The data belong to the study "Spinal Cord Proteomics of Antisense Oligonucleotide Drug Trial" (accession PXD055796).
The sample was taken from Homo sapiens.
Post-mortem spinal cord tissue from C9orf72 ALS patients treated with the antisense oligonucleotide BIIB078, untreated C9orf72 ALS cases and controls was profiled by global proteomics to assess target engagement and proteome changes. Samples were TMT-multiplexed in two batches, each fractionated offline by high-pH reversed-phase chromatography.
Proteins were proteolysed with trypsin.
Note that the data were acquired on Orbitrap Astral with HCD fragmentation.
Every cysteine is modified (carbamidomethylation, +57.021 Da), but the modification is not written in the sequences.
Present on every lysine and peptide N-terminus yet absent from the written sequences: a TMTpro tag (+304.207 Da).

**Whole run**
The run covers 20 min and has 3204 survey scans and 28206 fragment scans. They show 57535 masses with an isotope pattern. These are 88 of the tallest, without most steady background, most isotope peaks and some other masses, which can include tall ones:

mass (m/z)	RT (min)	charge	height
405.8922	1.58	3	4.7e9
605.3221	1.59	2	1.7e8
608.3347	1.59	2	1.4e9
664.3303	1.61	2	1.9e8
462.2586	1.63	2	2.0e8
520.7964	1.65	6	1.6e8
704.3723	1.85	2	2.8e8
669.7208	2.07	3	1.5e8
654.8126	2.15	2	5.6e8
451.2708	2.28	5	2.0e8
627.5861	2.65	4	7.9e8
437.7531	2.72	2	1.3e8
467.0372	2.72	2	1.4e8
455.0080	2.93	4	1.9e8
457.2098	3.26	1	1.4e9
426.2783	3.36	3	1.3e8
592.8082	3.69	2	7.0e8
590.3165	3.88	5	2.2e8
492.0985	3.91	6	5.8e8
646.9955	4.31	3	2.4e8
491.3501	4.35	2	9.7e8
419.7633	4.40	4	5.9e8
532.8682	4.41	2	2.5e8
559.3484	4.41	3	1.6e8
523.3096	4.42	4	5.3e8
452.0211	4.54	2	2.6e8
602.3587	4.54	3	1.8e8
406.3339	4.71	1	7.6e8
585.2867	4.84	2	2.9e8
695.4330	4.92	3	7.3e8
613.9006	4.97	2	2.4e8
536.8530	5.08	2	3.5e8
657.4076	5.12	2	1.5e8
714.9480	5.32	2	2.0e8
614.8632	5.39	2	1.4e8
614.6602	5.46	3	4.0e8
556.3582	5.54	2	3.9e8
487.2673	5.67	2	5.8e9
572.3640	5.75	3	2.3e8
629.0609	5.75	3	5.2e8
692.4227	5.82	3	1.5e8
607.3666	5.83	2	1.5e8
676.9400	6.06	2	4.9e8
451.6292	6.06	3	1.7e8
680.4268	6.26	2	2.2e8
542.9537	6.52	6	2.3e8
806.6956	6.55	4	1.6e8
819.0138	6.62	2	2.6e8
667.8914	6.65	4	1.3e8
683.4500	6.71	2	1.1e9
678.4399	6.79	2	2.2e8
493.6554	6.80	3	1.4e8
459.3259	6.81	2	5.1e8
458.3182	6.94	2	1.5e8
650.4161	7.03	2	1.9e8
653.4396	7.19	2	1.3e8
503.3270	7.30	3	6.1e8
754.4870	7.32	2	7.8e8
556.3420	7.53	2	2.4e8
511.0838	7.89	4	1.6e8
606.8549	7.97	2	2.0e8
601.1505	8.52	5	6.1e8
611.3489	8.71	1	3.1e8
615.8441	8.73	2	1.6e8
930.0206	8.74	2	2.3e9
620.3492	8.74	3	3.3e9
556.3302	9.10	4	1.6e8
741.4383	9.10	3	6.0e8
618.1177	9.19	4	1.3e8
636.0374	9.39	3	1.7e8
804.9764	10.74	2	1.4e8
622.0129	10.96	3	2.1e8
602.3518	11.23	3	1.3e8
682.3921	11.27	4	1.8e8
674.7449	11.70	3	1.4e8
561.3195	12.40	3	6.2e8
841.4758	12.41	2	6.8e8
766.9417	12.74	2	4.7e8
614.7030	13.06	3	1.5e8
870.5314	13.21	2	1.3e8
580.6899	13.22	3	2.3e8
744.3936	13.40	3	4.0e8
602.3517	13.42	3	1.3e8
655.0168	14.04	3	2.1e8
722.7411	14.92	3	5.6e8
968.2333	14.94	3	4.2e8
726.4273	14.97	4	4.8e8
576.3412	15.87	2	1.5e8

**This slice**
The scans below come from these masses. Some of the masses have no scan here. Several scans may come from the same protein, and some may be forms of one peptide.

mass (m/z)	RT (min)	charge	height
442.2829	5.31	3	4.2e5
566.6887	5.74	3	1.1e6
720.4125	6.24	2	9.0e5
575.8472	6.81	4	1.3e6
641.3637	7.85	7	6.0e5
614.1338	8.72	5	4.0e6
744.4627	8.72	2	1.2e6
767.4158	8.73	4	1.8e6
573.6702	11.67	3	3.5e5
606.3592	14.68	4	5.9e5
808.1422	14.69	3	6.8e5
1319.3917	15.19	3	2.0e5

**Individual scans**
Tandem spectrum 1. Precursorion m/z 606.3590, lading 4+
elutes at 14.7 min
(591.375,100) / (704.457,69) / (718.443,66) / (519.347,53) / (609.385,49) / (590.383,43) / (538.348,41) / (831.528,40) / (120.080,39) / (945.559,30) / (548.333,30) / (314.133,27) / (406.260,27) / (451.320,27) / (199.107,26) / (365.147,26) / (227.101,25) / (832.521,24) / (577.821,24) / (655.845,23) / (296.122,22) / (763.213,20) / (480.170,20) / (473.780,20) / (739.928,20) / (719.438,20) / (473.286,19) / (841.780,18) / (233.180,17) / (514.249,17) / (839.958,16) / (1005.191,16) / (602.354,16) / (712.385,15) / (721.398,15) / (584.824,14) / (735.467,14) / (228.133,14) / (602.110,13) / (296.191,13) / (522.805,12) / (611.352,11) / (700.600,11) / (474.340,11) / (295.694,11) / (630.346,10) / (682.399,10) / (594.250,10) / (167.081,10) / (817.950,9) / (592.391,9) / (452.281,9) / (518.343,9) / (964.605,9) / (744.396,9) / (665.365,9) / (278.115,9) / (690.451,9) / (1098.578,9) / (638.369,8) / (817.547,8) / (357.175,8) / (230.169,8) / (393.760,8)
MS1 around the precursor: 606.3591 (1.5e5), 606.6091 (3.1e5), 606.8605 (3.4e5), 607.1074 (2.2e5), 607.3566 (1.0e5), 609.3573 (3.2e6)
Leading candidate: none found

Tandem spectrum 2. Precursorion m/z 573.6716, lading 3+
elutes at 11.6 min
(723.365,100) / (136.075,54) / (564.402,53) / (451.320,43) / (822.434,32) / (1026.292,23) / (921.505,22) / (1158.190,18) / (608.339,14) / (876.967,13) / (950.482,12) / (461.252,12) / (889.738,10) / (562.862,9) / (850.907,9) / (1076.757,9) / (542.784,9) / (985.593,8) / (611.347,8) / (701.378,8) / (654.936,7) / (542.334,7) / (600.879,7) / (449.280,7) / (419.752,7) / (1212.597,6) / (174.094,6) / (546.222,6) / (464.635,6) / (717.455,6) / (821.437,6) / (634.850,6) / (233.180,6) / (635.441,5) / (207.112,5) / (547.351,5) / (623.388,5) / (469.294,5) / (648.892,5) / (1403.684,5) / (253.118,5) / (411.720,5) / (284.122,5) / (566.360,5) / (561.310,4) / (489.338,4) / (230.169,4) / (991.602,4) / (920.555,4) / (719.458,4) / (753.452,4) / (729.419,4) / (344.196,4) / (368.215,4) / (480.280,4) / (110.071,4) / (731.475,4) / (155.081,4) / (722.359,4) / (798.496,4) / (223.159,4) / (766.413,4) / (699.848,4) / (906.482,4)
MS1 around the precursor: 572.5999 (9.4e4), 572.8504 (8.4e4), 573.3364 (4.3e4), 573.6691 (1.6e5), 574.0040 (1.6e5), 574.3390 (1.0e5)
Leading candidate: TAMDVVYALK
Posterior probability: 99%
Source protein: Histone H4 (H4C1, P62805)
Fragment matches:
(723.365,100) = b4 / (136.075,54) = immonium Y / (564.402,53) = y2 / (451.320,43) = y1 / (822.434,32) = b5 / (1026.292,23) = ? / (921.505,22) = b6 / (1158.190,18) = ? / (608.339,14) = b3 / (876.967,13) = ? / (950.482,12) = ? / (461.252,12) = ? / (889.738,10) = ? / (562.862,9) = ? / (850.907,9) = ? / (1076.757,9) = ? / (542.784,9) = ? / (985.593,8) = ? / (611.347,8) = ? / (701.378,8) = ? / (654.936,7) = ? / (542.334,7) = ? / (600.879,7) = ? / (449.280,7) = ? / (419.752,7) = ? / (1212.597,6) = ? / (174.094,6) = ? / (546.222,6) = ? / (464.635,6) = ? / (717.455,6) = ? / (821.437,6) = ? / (634.850,6) = ? / (233.180,6) = ? / (635.441,5) = y3 / (207.112,5) = ? / (547.351,5) = ? / (623.388,5) = ? / (469.294,5) = ? / (648.892,5) = ? / (1403.684,5) = ? / (253.118,5) = ? / (411.720,5) = ? / (284.122,5) = ? / (566.360,5) = ? / (561.310,4) = ? / (489.338,4) = ? / (230.169,4) = ? / (991.602,4) = ? / (920.555,4) = ? / (719.458,4) = ? / (753.452,4) = ? / (729.419,4) = ? / (344.196,4) = ? / (368.215,4) = ? / (480.280,4) = ? / (110.071,4) = ? / (731.475,4) = ? / (155.081,4) = ? / (722.359,4) = ? / (798.496,4) = y4 / (223.159,4) = ? / (766.413,4) = ? / (699.848,4) = ? / (906.482,4) = ?

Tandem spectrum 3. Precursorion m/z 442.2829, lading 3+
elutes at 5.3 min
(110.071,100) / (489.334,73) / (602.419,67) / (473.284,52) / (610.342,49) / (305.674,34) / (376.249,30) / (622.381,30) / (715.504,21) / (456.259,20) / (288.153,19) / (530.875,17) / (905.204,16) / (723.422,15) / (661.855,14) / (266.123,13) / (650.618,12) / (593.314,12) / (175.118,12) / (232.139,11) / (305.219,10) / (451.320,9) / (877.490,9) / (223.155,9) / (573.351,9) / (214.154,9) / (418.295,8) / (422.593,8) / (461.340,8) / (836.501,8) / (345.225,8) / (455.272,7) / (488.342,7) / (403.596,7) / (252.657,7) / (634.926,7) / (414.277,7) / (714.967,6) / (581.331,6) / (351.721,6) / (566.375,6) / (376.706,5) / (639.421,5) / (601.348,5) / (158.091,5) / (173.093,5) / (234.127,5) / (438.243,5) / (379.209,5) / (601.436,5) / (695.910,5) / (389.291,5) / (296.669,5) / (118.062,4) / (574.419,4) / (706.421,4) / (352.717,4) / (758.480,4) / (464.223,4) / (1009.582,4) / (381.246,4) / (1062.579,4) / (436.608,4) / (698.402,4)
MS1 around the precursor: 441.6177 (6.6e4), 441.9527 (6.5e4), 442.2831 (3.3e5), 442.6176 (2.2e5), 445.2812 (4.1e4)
Leading candidate: ALILHQLGR
Posterior probability: 99%
Source protein: Tetratricopeptide repeat protein 7B (TTC7B, Q86TV6)
Fragment matches:
(110.071,100) = immonium H / (489.334,73) = b2 / (602.419,67) = b3 / (473.284,52) = y4 / (610.342,49) = y5 / (305.674,34) = y5^2+ / (376.249,30) = b1 / (622.381,30) = ? / (715.504,21) = b4 / (456.259,20) = y4-NH3 / (288.153,19) = ? / (530.875,17) = ? / (905.204,16) = ? / (723.422,15) = y6 / (661.855,14) = ? / (266.123,13) = int HQ / (650.618,12) = ? / (593.314,12) = y5-NH3 / (175.118,12) = y1 / (232.139,11) = y2 / (305.219,10) = ? / (451.320,9) = ? / (877.490,9) = ? / (223.155,9) = ? / (573.351,9) = ? / (214.154,9) = ? / (418.295,8) = ? / (422.593,8) = ? / (461.340,8) = a2 / (836.501,8) = y7 / (345.225,8) = y3 / (455.272,7) = y4-H2O / (488.342,7) = ? / (403.596,7) = ? / (252.657,7) = ? / (634.926,7) = ? / (414.277,7) = ? / (714.967,6) = ? / (581.331,6) = ? / (351.721,6) = ? / (566.375,6) = ? / (376.706,5) = ? / (639.421,5) = ? / (601.348,5) = ? / (158.091,5) = y1-NH3 / (173.093,5) = ? / (234.127,5) = ? / (438.243,5) = ? / (379.209,5) = int LHQ / (601.436,5) = ? / (695.910,5) = ? / (389.291,5) = ? / (296.669,5) = ? / (118.062,4) = ? / (574.419,4) = a3 / (706.421,4) = ? / (352.717,4) = ? / (758.480,4) = ? / (464.223,4) = ? / (1009.582,4) = ? / (381.246,4) = ? / (1062.579,4) = ? / (436.608,4) = precursor-NH3^3+ / (698.402,4) = ?

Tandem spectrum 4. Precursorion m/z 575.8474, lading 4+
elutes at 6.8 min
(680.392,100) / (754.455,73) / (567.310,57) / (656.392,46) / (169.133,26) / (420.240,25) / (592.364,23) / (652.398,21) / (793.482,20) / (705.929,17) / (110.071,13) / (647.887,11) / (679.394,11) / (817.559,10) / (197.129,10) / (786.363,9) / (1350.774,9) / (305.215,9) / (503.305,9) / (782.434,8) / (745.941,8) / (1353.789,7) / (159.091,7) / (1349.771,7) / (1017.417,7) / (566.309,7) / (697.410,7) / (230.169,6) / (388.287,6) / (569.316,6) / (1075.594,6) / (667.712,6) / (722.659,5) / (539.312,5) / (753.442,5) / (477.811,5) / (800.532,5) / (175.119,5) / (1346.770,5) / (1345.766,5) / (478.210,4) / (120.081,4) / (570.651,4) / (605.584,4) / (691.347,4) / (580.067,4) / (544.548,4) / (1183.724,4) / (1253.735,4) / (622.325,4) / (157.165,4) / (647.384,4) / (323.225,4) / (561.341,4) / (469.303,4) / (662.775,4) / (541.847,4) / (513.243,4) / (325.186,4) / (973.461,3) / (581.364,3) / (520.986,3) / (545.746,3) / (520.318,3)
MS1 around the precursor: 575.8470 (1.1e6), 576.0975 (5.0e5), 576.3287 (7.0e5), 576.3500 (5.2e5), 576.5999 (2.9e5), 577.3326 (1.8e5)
Leading candidate: DFLIPVQTQHPIRK
Posterior probability: 99%
Source protein: Glucose-6-phosphate isomerase (GPI, P06744)
Fragment matches:
(680.392,100) = b3 / (754.455,73) = y10^2+ / (567.310,57) = b2 / (656.392,46) = y8^2+ / (169.133,26) = int PV-CO / (420.240,25) = b1 / (592.364,23) = y7^2+ / (652.398,21) = a3 / (793.482,20) = b4 / (705.929,17) = y9^2+ / (110.071,13) = immonium H / (647.887,11) = y8-NH3^2+ / (679.394,11) = ? / (817.559,10) = y4 / (197.129,10) = int PV / (786.363,9) = ? / (1350.774,9) = ? / (305.215,9) = cleaved tag / (503.305,9) = y10^3+ / (782.434,8) = b11-NH3^2+ / (745.941,8) = y10-NH3^2+ / (1353.789,7) = ? / (159.091,7) = ? / (1349.771,7) = ? / (1017.417,7) = ? / (566.309,7) = ? / (697.410,7) = y9-NH3^2+ / (230.169,6) = ? / (388.287,6) = ? / (569.316,6) = ? / (1075.594,6) = ? / (667.712,6) = ? / (722.659,5) = ? / (539.312,5) = a2 / (753.442,5) = ? / (477.811,5) = y5^2+ / (800.532,5) = y4-NH3 / (175.119,5) = ? / (1346.770,5) = b9 / (1345.766,5) = ? / (478.210,4) = ? / (120.081,4) = immonium F / (570.651,4) = ? / (605.584,4) = ? / (691.347,4) = ? / (580.067,4) = ? / (544.548,4) = ? / (1183.724,4) = y7 / (1253.735,4) = ? / (622.325,4) = ? / (157.165,4) = ? / (647.384,4) = y8-H2O^2+ / (323.225,4) = ? / (561.341,4) = ? / (469.303,4) = y5-NH3^2+ / (662.775,4) = ? / (541.847,4) = y6^2+ / (513.243,4) = ? / (325.186,4) = int PVQ / (973.461,3) = ? / (581.364,3) = ? / (520.986,3) = ? / (545.746,3) = ? / (520.318,3) = ?

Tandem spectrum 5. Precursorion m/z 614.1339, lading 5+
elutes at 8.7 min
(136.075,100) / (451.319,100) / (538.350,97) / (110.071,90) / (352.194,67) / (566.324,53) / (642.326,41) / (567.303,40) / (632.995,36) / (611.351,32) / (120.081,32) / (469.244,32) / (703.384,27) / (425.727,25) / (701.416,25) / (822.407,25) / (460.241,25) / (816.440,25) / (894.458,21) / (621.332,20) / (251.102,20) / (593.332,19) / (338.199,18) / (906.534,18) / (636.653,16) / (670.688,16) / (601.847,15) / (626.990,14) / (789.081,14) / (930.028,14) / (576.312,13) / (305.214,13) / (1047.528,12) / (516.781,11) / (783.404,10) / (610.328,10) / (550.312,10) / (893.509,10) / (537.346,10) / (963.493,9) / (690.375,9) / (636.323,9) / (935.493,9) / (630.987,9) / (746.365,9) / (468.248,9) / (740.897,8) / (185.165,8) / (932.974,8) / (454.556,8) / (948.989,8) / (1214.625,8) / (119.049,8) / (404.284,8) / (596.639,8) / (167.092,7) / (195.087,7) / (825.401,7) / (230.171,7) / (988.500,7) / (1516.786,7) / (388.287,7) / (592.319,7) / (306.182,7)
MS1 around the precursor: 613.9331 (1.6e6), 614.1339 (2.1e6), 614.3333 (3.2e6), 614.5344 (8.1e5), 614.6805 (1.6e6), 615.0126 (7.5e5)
Leading candidate: FNHFSLTLNTNHGHILVDYSK selected as M+1
Posterior probability: 98%
Source protein: Glucose-6-phosphate isomerase (GPI, P06744)
Fragment matches:
(136.075,100) = immonium Y / (451.319,100) = y1 / (538.350,97) = y2 / (110.071,90) = immonium H / (352.194,67) = b3^2+ / (566.324,53) = b2 / (642.326,41) = b14^3+ / (567.303,40) = b7-H2O^2+ / (632.995,36) = ? / (611.351,32) = ? / (120.081,32) = immonium F / (469.244,32) = b5^2+ / (703.384,27) = b3 / (425.727,25) = b4^2+ / (701.416,25) = y3 / (822.407,25) = ? / (460.241,25) = b5-H2O^2+ / (816.440,25) = y4 / (894.458,21) = b13^2+ / (621.332,20) = ? / (251.102,20) = int YS / (593.332,19) = ? / (338.199,18) = ? / (906.534,18) = ? / (636.653,16) = ? / (670.688,16) = ? / (601.847,15) = ? / (626.990,14) = ? / (789.081,14) = b18^3+ / (930.028,14) = ? / (576.312,13) = b7^2+ / (305.214,13) = cleaved tag / (1047.528,12) = ? / (516.781,11) = b6-H2O^2+ / (783.404,10) = ? / (610.328,10) = precursor-H2O^5+ / (550.312,10) = ? / (893.509,10) = ? / (537.346,10) = ? / (963.493,9) = ? / (690.375,9) = ? / (636.323,9) = ? / (935.493,9) = ? / (630.987,9) = ? / (746.365,9) = ? / (468.248,9) = ? / (740.897,8) = ? / (185.165,8) = ? / (932.974,8) = ? / (454.556,8) = ? / (948.989,8) = ? / (1214.625,8) = ? / (119.049,8) = ? / (404.284,8) = ? / (596.639,8) = b13^3+ / (167.092,7) = int HG-CO / (195.087,7) = int HG / (825.401,7) = ? / (230.171,7) = ? / (988.500,7) = ? / (1516.786,7) = ? / (388.287,7) = ? / (592.319,7) = ? / (306.182,7) = ?

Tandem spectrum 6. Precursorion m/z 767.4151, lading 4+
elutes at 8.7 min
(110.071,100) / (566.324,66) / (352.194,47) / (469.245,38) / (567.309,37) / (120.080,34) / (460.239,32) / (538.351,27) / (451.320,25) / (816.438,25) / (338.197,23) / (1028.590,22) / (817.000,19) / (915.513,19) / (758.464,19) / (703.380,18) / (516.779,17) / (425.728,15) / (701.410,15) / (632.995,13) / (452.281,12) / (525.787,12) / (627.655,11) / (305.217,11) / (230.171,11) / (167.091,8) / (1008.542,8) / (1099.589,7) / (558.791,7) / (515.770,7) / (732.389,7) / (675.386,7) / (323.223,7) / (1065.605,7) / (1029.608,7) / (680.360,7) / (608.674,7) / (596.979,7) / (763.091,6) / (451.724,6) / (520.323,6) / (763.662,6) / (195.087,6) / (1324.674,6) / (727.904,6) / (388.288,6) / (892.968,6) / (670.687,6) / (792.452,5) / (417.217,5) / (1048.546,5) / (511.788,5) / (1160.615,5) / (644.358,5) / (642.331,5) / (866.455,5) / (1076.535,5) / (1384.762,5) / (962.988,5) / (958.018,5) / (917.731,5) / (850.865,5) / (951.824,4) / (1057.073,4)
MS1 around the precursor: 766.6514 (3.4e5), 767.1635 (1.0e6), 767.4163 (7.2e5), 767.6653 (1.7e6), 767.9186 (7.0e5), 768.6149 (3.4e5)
Leading candidate: FNHFSLTLNTNHGHILVDYSK selected as M+1
Posterior probability: 99%
Source protein: Glucose-6-phosphate isomerase (GPI, P06744)
Fragment matches:
(110.071,100) = immonium H / (566.324,66) = b2 / (352.194,47) = b3^2+ / (469.245,38) = b5^2+ / (567.309,37) = b7-H2O^2+ / (120.080,34) = immonium F / (460.239,32) = b5-H2O^2+ / (538.351,27) = y2 / (451.320,25) = y1 / (816.438,25) = y4 / (338.197,23) = ? / (1028.590,22) = y6 / (817.000,19) = ? / (915.513,19) = y5 / (758.464,19) = ? / (703.380,18) = b3 / (516.779,17) = b6-H2O^2+ / (425.728,15) = b4^2+ / (701.410,15) = y3 / (632.995,13) = ? / (452.281,12) = b1 / (525.787,12) = b6^2+ / (627.655,11) = ? / (305.217,11) = ? / (230.171,11) = ? / (167.091,8) = int HG-CO / (1008.542,8) = y15^2+ / (1099.589,7) = y17-H2O^2+ / (558.791,7) = ? / (515.770,7) = ? / (732.389,7) = ? / (675.386,7) = a3 / (323.223,7) = ? / (1065.605,7) = ? / (1029.608,7) = ? / (680.360,7) = ? / (608.674,7) = ? / (596.979,7) = ? / (763.091,6) = ? / (451.724,6) = ? / (520.323,6) = ? / (763.662,6) = ? / (195.087,6) = int HG / (1324.674,6) = ? / (727.904,6) = y10-H2O^2+ / (388.288,6) = ? / (892.968,6) = y13-NH3^2+ / (670.687,6) = ? / (792.452,5) = ? / (417.217,5) = b4-NH3^2+ / (1048.546,5) = ? / (511.788,5) = ? / (1160.615,5) = ? / (644.358,5) = ? / (642.331,5) = b14^3+ / (866.455,5) = ? / (1076.535,5) = ? / (1384.762,5) = ? / (962.988,5) = b14^2+ / (958.018,5) = y14^2+ / (917.731,5) = ? / (850.865,5) = ? / (951.824,4) = ? / (1057.073,4) = ?

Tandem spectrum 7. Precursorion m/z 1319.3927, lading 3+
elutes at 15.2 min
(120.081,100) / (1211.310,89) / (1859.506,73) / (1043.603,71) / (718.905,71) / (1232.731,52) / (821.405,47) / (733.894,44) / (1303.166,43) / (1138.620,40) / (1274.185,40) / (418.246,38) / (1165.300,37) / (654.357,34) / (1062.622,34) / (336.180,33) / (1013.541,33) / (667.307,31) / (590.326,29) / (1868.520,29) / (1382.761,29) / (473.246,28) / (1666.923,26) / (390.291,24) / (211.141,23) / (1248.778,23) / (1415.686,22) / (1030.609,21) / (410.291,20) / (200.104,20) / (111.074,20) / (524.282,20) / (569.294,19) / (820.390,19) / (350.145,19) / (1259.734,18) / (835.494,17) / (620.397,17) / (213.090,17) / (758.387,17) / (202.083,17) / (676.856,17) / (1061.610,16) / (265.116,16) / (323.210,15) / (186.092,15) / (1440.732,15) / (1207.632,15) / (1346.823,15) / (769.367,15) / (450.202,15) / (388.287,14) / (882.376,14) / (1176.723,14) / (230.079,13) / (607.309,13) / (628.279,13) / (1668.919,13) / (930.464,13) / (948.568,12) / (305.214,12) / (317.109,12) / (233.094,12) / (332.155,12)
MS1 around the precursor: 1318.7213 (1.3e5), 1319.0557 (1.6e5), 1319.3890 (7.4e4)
Leading candidate: TITDVINIGIGGSDLGPLM[Oxidation]VTEALKPYSSGGPR selected as M+3
Posterior probability: 30%
Also possible: TITDVINIGIGGSDLGP[Oxidation]LMVTEALKPYSSGGPR selected as M+3 (5%); none of these (65%)
Source protein: Glucose-6-phosphate isomerase (GPI, P06744), if the peptide is right
Fragment matches under the best match:
(120.081,100) = ? / (1211.310,89) = ? / (1859.506,73) = ? / (1043.603,71) = b7-H2O / (718.905,71) = y11^2+ / (1232.731,52) = ? / (821.405,47) = ? / (733.894,44) = ? / (1303.166,43) = ? / (1138.620,40) = y19-NH3^2+ / (1274.185,40) = ? / (418.246,38) = ? / (1165.300,37) = ? / (654.357,34) = ? / (1062.622,34) = b7 M+1 / (336.180,33) = ? / (1013.541,33) = y16^2+ / (667.307,31) = ? / (590.326,29) = ? / (1868.520,29) = ? / (1382.761,29) = ? / (473.246,28) = y5 / (1666.923,26) = y13 / (390.291,24) = ? / (211.141,23) = ? / (1248.778,23) = ? / (1415.686,22) = ? / (1030.609,21) = ? / (410.291,20) = ? / (200.104,20) = ? / (111.074,20) = ? / (524.282,20) = ? / (569.294,19) = ? / (820.390,19) = y8 / (350.145,19) = ? / (1259.734,18) = ? / (835.494,17) = ? / (620.397,17) = b3 / (213.090,17) = ? / (758.387,17) = ? / (202.083,17) = ? / (676.856,17) = ? / (1061.610,16) = b7 / (265.116,16) = ? / (323.210,15) = ? / (186.092,15) = ? / (1440.732,15) = ? / (1207.632,15) = ? / (1346.823,15) = ? / (769.367,15) = ? / (450.202,15) = ? / (388.287,14) = ? / (882.376,14) = ? / (1176.723,14) = ? / (230.079,13) = ? / (607.309,13) = ? / (628.279,13) = ? / (1668.919,13) = ? / (930.464,13) = ? / (948.568,12) = ? / (305.214,12) = cleaved tag / (317.109,12) = ? / (233.094,12) = ? / (332.155,12) = ?

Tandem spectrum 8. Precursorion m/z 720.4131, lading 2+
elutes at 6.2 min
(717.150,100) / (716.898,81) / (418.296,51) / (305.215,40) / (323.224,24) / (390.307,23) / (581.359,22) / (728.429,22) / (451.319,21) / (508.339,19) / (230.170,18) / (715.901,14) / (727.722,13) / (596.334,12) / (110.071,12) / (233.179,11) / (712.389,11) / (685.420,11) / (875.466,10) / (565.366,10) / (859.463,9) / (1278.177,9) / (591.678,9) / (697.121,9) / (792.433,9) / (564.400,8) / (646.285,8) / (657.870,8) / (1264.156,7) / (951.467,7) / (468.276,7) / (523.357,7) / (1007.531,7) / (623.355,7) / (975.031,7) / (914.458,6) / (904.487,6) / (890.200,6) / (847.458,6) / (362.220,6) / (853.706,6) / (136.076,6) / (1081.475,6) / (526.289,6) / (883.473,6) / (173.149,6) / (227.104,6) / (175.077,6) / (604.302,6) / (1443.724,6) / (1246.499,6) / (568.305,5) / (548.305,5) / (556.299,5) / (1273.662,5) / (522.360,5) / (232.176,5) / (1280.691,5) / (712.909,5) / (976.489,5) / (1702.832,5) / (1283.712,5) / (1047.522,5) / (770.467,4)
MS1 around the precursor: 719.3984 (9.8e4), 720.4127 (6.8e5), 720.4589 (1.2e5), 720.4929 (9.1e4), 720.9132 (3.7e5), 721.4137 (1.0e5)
Leading candidate: IYMYGGK
Posterior probability: 99%
Source protein: Attractin (ATRN, O75882)
Fragment matches:
(717.150,100) = ? / (716.898,81) = ? / (418.296,51) = b1 / (305.215,40) = cleaved tag / (323.224,24) = ? / (390.307,23) = a1 / (581.359,22) = b2 / (728.429,22) = y4 / (451.319,21) = y1 / (508.339,19) = y2 / (230.170,18) = ? / (715.901,14) = ? / (727.722,13) = ? / (596.334,12) = ? / (110.071,12) = ? / (233.179,11) = ? / (712.389,11) = ? / (685.420,11) = ? / (875.466,10) = b4 / (565.366,10) = y3 / (859.463,9) = y5 / (1278.177,9) = ? / (591.678,9) = ? / (697.121,9) = ? / (792.433,9) = ? / (564.400,8) = ? / (646.285,8) = ? / (657.870,8) = ? / (1264.156,7) = ? / (951.467,7) = ? / (468.276,7) = ? / (523.357,7) = ? / (1007.531,7) = ? / (623.355,7) = ? / (975.031,7) = ? / (914.458,6) = ? / (904.487,6) = ? / (890.200,6) = ? / (847.458,6) = ? / (362.220,6) = ? / (853.706,6) = ? / (136.076,6) = immonium Y / (1081.475,6) = ? / (526.289,6) = ? / (883.473,6) = ? / (173.149,6) = ? / (227.104,6) = ? / (175.077,6) = ? / (604.302,6) = ? / (1443.724,6) = ? / (1246.499,6) = ? / (568.305,5) = ? / (548.305,5) = ? / (556.299,5) = ? / (1273.662,5) = ? / (522.360,5) = ? / (232.176,5) = ? / (1280.691,5) = ? / (712.909,5) = ? / (976.489,5) = ? / (1702.832,5) = ? / (1283.712,5) = ? / (1047.522,5) = ? / (770.467,4) = ?

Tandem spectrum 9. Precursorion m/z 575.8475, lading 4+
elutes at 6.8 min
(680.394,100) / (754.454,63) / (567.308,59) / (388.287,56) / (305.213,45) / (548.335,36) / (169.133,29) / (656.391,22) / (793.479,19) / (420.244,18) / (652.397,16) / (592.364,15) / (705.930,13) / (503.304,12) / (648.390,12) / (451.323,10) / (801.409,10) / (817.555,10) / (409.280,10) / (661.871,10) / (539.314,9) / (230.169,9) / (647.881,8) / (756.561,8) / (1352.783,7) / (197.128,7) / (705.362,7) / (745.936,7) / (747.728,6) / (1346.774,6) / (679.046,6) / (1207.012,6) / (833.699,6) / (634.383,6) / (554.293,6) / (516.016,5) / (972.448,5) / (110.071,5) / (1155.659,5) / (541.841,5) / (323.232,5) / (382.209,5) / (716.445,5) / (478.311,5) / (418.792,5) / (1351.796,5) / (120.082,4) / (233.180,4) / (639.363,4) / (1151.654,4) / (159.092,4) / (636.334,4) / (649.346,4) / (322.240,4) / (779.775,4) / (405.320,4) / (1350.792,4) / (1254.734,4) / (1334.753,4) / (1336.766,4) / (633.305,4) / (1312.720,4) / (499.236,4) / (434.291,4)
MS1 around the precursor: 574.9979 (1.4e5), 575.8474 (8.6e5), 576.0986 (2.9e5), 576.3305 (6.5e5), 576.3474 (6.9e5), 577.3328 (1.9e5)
Same precursor as scan 4 and at about the same time. Recurring here: scan 4's b9, y4, y6^2+, y7^2+, y8^2+, y9^2+, y10^2+ and y10^3+.
Leading candidate: DFLIPVQTQHPIRK
Posterior probability: 99%
Source protein: Glucose-6-phosphate isomerase (GPI, P06744)
Fragment matches:
(680.394,100) = b3 / (754.454,63) = y10^2+ / (567.308,59) = b2 / (388.287,56) = ? / (305.213,45) = cleaved tag / (548.335,36) = ? / (169.133,29) = int PV-CO / (656.391,22) = y8^2+ / (793.479,19) = b4 / (420.244,18) = b1 / (652.397,16) = a3 / (592.364,15) = y7^2+ / (705.930,13) = y9^2+ / (503.304,12) = y10^3+ / (648.390,12) = ? / (451.323,10) = y1 / (801.409,10) = ? / (817.555,10) = y4 / (409.280,10) = y4^2+ / (661.871,10) = ? / (539.314,9) = a2 / (230.169,9) = ? / (647.881,8) = y8-NH3^2+ / (756.561,8) = ? / (1352.783,7) = ? / (197.128,7) = int PV / (705.362,7) = ? / (745.936,7) = y10-NH3^2+ / (747.728,6) = ? / (1346.774,6) = b9 / (679.046,6) = ? / (1207.012,6) = ? / (833.699,6) = ? / (634.383,6) = ? / (554.293,6) = int PVQTQ / (516.016,5) = ? / (972.448,5) = ? / (110.071,5) = immonium H / (1155.659,5) = ? / (541.841,5) = y6^2+ / (323.232,5) = ? / (382.209,5) = ? / (716.445,5) = ? / (478.311,5) = ? / (418.792,5) = ? / (1351.796,5) = ? / (120.082,4) = immonium F / (233.180,4) = ? / (639.363,4) = ? / (1151.654,4) = ? / (159.092,4) = ? / (636.334,4) = ? / (649.346,4) = ? / (322.240,4) = ? / (779.775,4) = ? / (405.320,4) = ? / (1350.792,4) = ? / (1254.734,4) = ? / (1334.753,4) = ? / (1336.766,4) = ? / (633.305,4) = ? / (1312.720,4) = ? / (499.236,4) = ? / (434.291,4) = y1-NH3

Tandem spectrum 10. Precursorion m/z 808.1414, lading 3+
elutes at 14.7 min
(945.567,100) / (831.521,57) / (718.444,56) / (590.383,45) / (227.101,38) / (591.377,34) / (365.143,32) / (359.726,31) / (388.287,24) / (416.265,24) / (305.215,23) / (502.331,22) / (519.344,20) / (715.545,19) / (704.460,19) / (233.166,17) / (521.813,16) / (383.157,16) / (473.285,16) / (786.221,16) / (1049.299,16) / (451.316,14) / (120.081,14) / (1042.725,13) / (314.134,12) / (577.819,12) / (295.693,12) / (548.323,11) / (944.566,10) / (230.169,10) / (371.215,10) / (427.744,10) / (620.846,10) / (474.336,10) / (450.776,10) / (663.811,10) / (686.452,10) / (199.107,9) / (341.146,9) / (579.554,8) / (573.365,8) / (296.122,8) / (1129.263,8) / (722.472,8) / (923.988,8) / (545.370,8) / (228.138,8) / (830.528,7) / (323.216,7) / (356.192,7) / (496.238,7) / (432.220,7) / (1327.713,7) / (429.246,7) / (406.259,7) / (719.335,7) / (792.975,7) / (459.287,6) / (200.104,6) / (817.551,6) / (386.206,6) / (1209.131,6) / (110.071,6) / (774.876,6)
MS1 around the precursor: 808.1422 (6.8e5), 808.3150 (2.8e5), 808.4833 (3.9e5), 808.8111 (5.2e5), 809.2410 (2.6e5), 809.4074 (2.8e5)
Leading candidate: TLAQLNPESSLFIIAS[Dehydrated]K
Posterior probability: 90%
Source protein: Glucose-6-phosphate isomerase (GPI, P06744)
Fragment matches:
(945.567,100) = b6 / (831.521,57) = b5 / (718.444,56) = b4 / (590.383,45) = b3 / (227.101,38) = int PE / (591.377,34) = y3 / (365.143,32) = ? / (359.726,31) = ? / (388.287,24) = ? / (416.265,24) = ? / (305.215,23) = cleaved tag / (502.331,22) = y2-H2O / (519.344,20) = b2 / (715.545,19) = ? / (704.460,19) = y4 / (233.166,17) = ? / (521.813,16) = ? / (383.157,16) = ? / (473.285,16) = ? / (786.221,16) = ? / (1049.299,16) = ? / (451.316,14) = y1 / (120.081,14) = immonium F / (1042.725,13) = ? / (314.134,12) = int PES / (577.819,12) = ? / (295.693,12) = ? / (548.323,11) = ? / (944.566,10) = ? / (230.169,10) = ? / (371.215,10) = ? / (427.744,10) = ? / (620.846,10) = ? / (474.336,10) = ? / (450.776,10) = ? / (663.811,10) = ? / (686.452,10) = y4-H2O / (199.107,9) = int PE-CO / (341.146,9) = int NPE / (579.554,8) = ? / (573.365,8) = y3-H2O / (296.122,8) = int PES-H2O / (1129.263,8) = ? / (722.472,8) = ? / (923.988,8) = ? / (545.370,8) = ? / (228.138,8) = ? / (830.528,7) = ? / (323.216,7) = ? / (356.192,7) = int QLN / (496.238,7) = ? / (432.220,7) = ? / (1327.713,7) = b10-H2O / (429.246,7) = ? / (406.259,7) = b1 / (719.335,7) = ? / (792.975,7) = ? / (459.287,6) = ? / (200.104,6) = int AQ / (817.551,6) = y5 / (386.206,6) = ? / (1209.131,6) = ? / (110.071,6) = ? / (774.876,6) = ?

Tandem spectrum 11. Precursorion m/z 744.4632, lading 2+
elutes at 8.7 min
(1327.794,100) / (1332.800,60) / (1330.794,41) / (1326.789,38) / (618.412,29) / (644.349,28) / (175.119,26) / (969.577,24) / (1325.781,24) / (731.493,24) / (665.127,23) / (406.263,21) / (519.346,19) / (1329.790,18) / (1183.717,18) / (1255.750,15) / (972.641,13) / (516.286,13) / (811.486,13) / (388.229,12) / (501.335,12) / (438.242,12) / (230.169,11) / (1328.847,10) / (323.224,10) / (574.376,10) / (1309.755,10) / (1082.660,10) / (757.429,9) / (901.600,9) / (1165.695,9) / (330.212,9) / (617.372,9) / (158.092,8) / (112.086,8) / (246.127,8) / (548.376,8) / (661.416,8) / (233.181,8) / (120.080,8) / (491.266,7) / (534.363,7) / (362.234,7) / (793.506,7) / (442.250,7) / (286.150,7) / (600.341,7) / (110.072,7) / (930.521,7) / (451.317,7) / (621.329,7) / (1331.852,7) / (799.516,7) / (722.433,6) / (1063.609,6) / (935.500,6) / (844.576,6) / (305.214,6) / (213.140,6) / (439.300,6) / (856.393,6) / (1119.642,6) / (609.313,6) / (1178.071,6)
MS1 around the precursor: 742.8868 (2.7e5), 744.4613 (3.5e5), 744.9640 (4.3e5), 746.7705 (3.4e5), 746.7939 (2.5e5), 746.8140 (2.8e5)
Leading candidate: TLVLIGAQGVGR
Posterior probability: 99%
Source protein: MAGUK p55 subfamily member 2 (MPP2, Q14168) (or a close relative)
Fragment matches:
(1327.794,100) = ? / (1332.800,60) = ? / (1330.794,41) = ? / (1326.789,38) = ? / (618.412,29) = b3 / (644.349,28) = y7 / (175.119,26) = y1 / (969.577,24) = y10 / (1325.781,24) = ? / (731.493,24) = b4 / (665.127,23) = ? / (406.263,21) = b1 / (519.346,19) = b2 / (1329.790,18) = ? / (1183.717,18) = ? / (1255.750,15) = ? / (972.641,13) = b7 / (516.286,13) = y5 / (811.486,13) = ? / (388.229,12) = y4 / (501.335,12) = b2-H2O / (438.242,12) = ? / (230.169,11) = ? / (1328.847,10) = ? / (323.224,10) = ? / (574.376,10) = ? / (1309.755,10) = ? / (1082.660,10) = y11 / (757.429,9) = y8 / (901.600,9) = b6 / (1165.695,9) = ? / (330.212,9) = ? / (617.372,9) = ? / (158.092,8) = y1-NH3 / (112.086,8) = immonium R-NH3 / (246.127,8) = ? / (548.376,8) = ? / (661.416,8) = ? / (233.181,8) = ? / (120.080,8) = ? / (491.266,7) = ? / (534.363,7) = ? / (362.234,7) = ? / (793.506,7) = ? / (442.250,7) = ? / (286.150,7) = ? / (600.341,7) = ? / (110.072,7) = ? / (930.521,7) = ? / (451.317,7) = ? / (621.329,7) = ? / (1331.852,7) = ? / (799.516,7) = ? / (722.433,6) = ? / (1063.609,6) = ? / (935.500,6) = ? / (844.576,6) = b5 / (305.214,6) = cleaved tag / (213.140,6) = ? / (439.300,6) = ? / (856.393,6) = ? / (1119.642,6) = ? / (609.313,6) = ? / (1178.071,6) = ?

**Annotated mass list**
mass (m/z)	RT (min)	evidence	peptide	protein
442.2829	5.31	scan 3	ALILHQLGR	TTC7B
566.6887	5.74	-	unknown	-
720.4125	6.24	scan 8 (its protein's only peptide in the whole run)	IYMYGGK	ATRN (rests on one peptide)
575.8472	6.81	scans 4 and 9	DFLIPVQTQHPIRK	GPI
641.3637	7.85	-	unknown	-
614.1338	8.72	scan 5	FNHFSLTLNTNHGHILVDYSK selected as M+1	GPI
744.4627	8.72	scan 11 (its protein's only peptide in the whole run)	TLVLIGAQGVGR	MPP2 (or a close relative) (rests on one peptide)
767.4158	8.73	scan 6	FNHFSLTLNTNHGHILVDYSK selected as M+1	GPI
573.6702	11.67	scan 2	TAMDVVYALK	H4C1
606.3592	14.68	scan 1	unknown	-
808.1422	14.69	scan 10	TLAQLNPESSLFIIAS[Dehydrated]K	GPI
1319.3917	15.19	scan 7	TITDVINIGIGGSDLGPLM[Oxidation]VTEALKPYSSGGPR selected as M+3 (only a guess)	GPI, if the peptide is right

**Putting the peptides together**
- Scans 4, 5, 6, 9 and 10: 3 peptides of Glucose-6-phosphate isomerase (GPI, P06744). These scans cover residues 37-57, 195-211 and 405-418 of its 558 residues. Scan 7 may belong here too.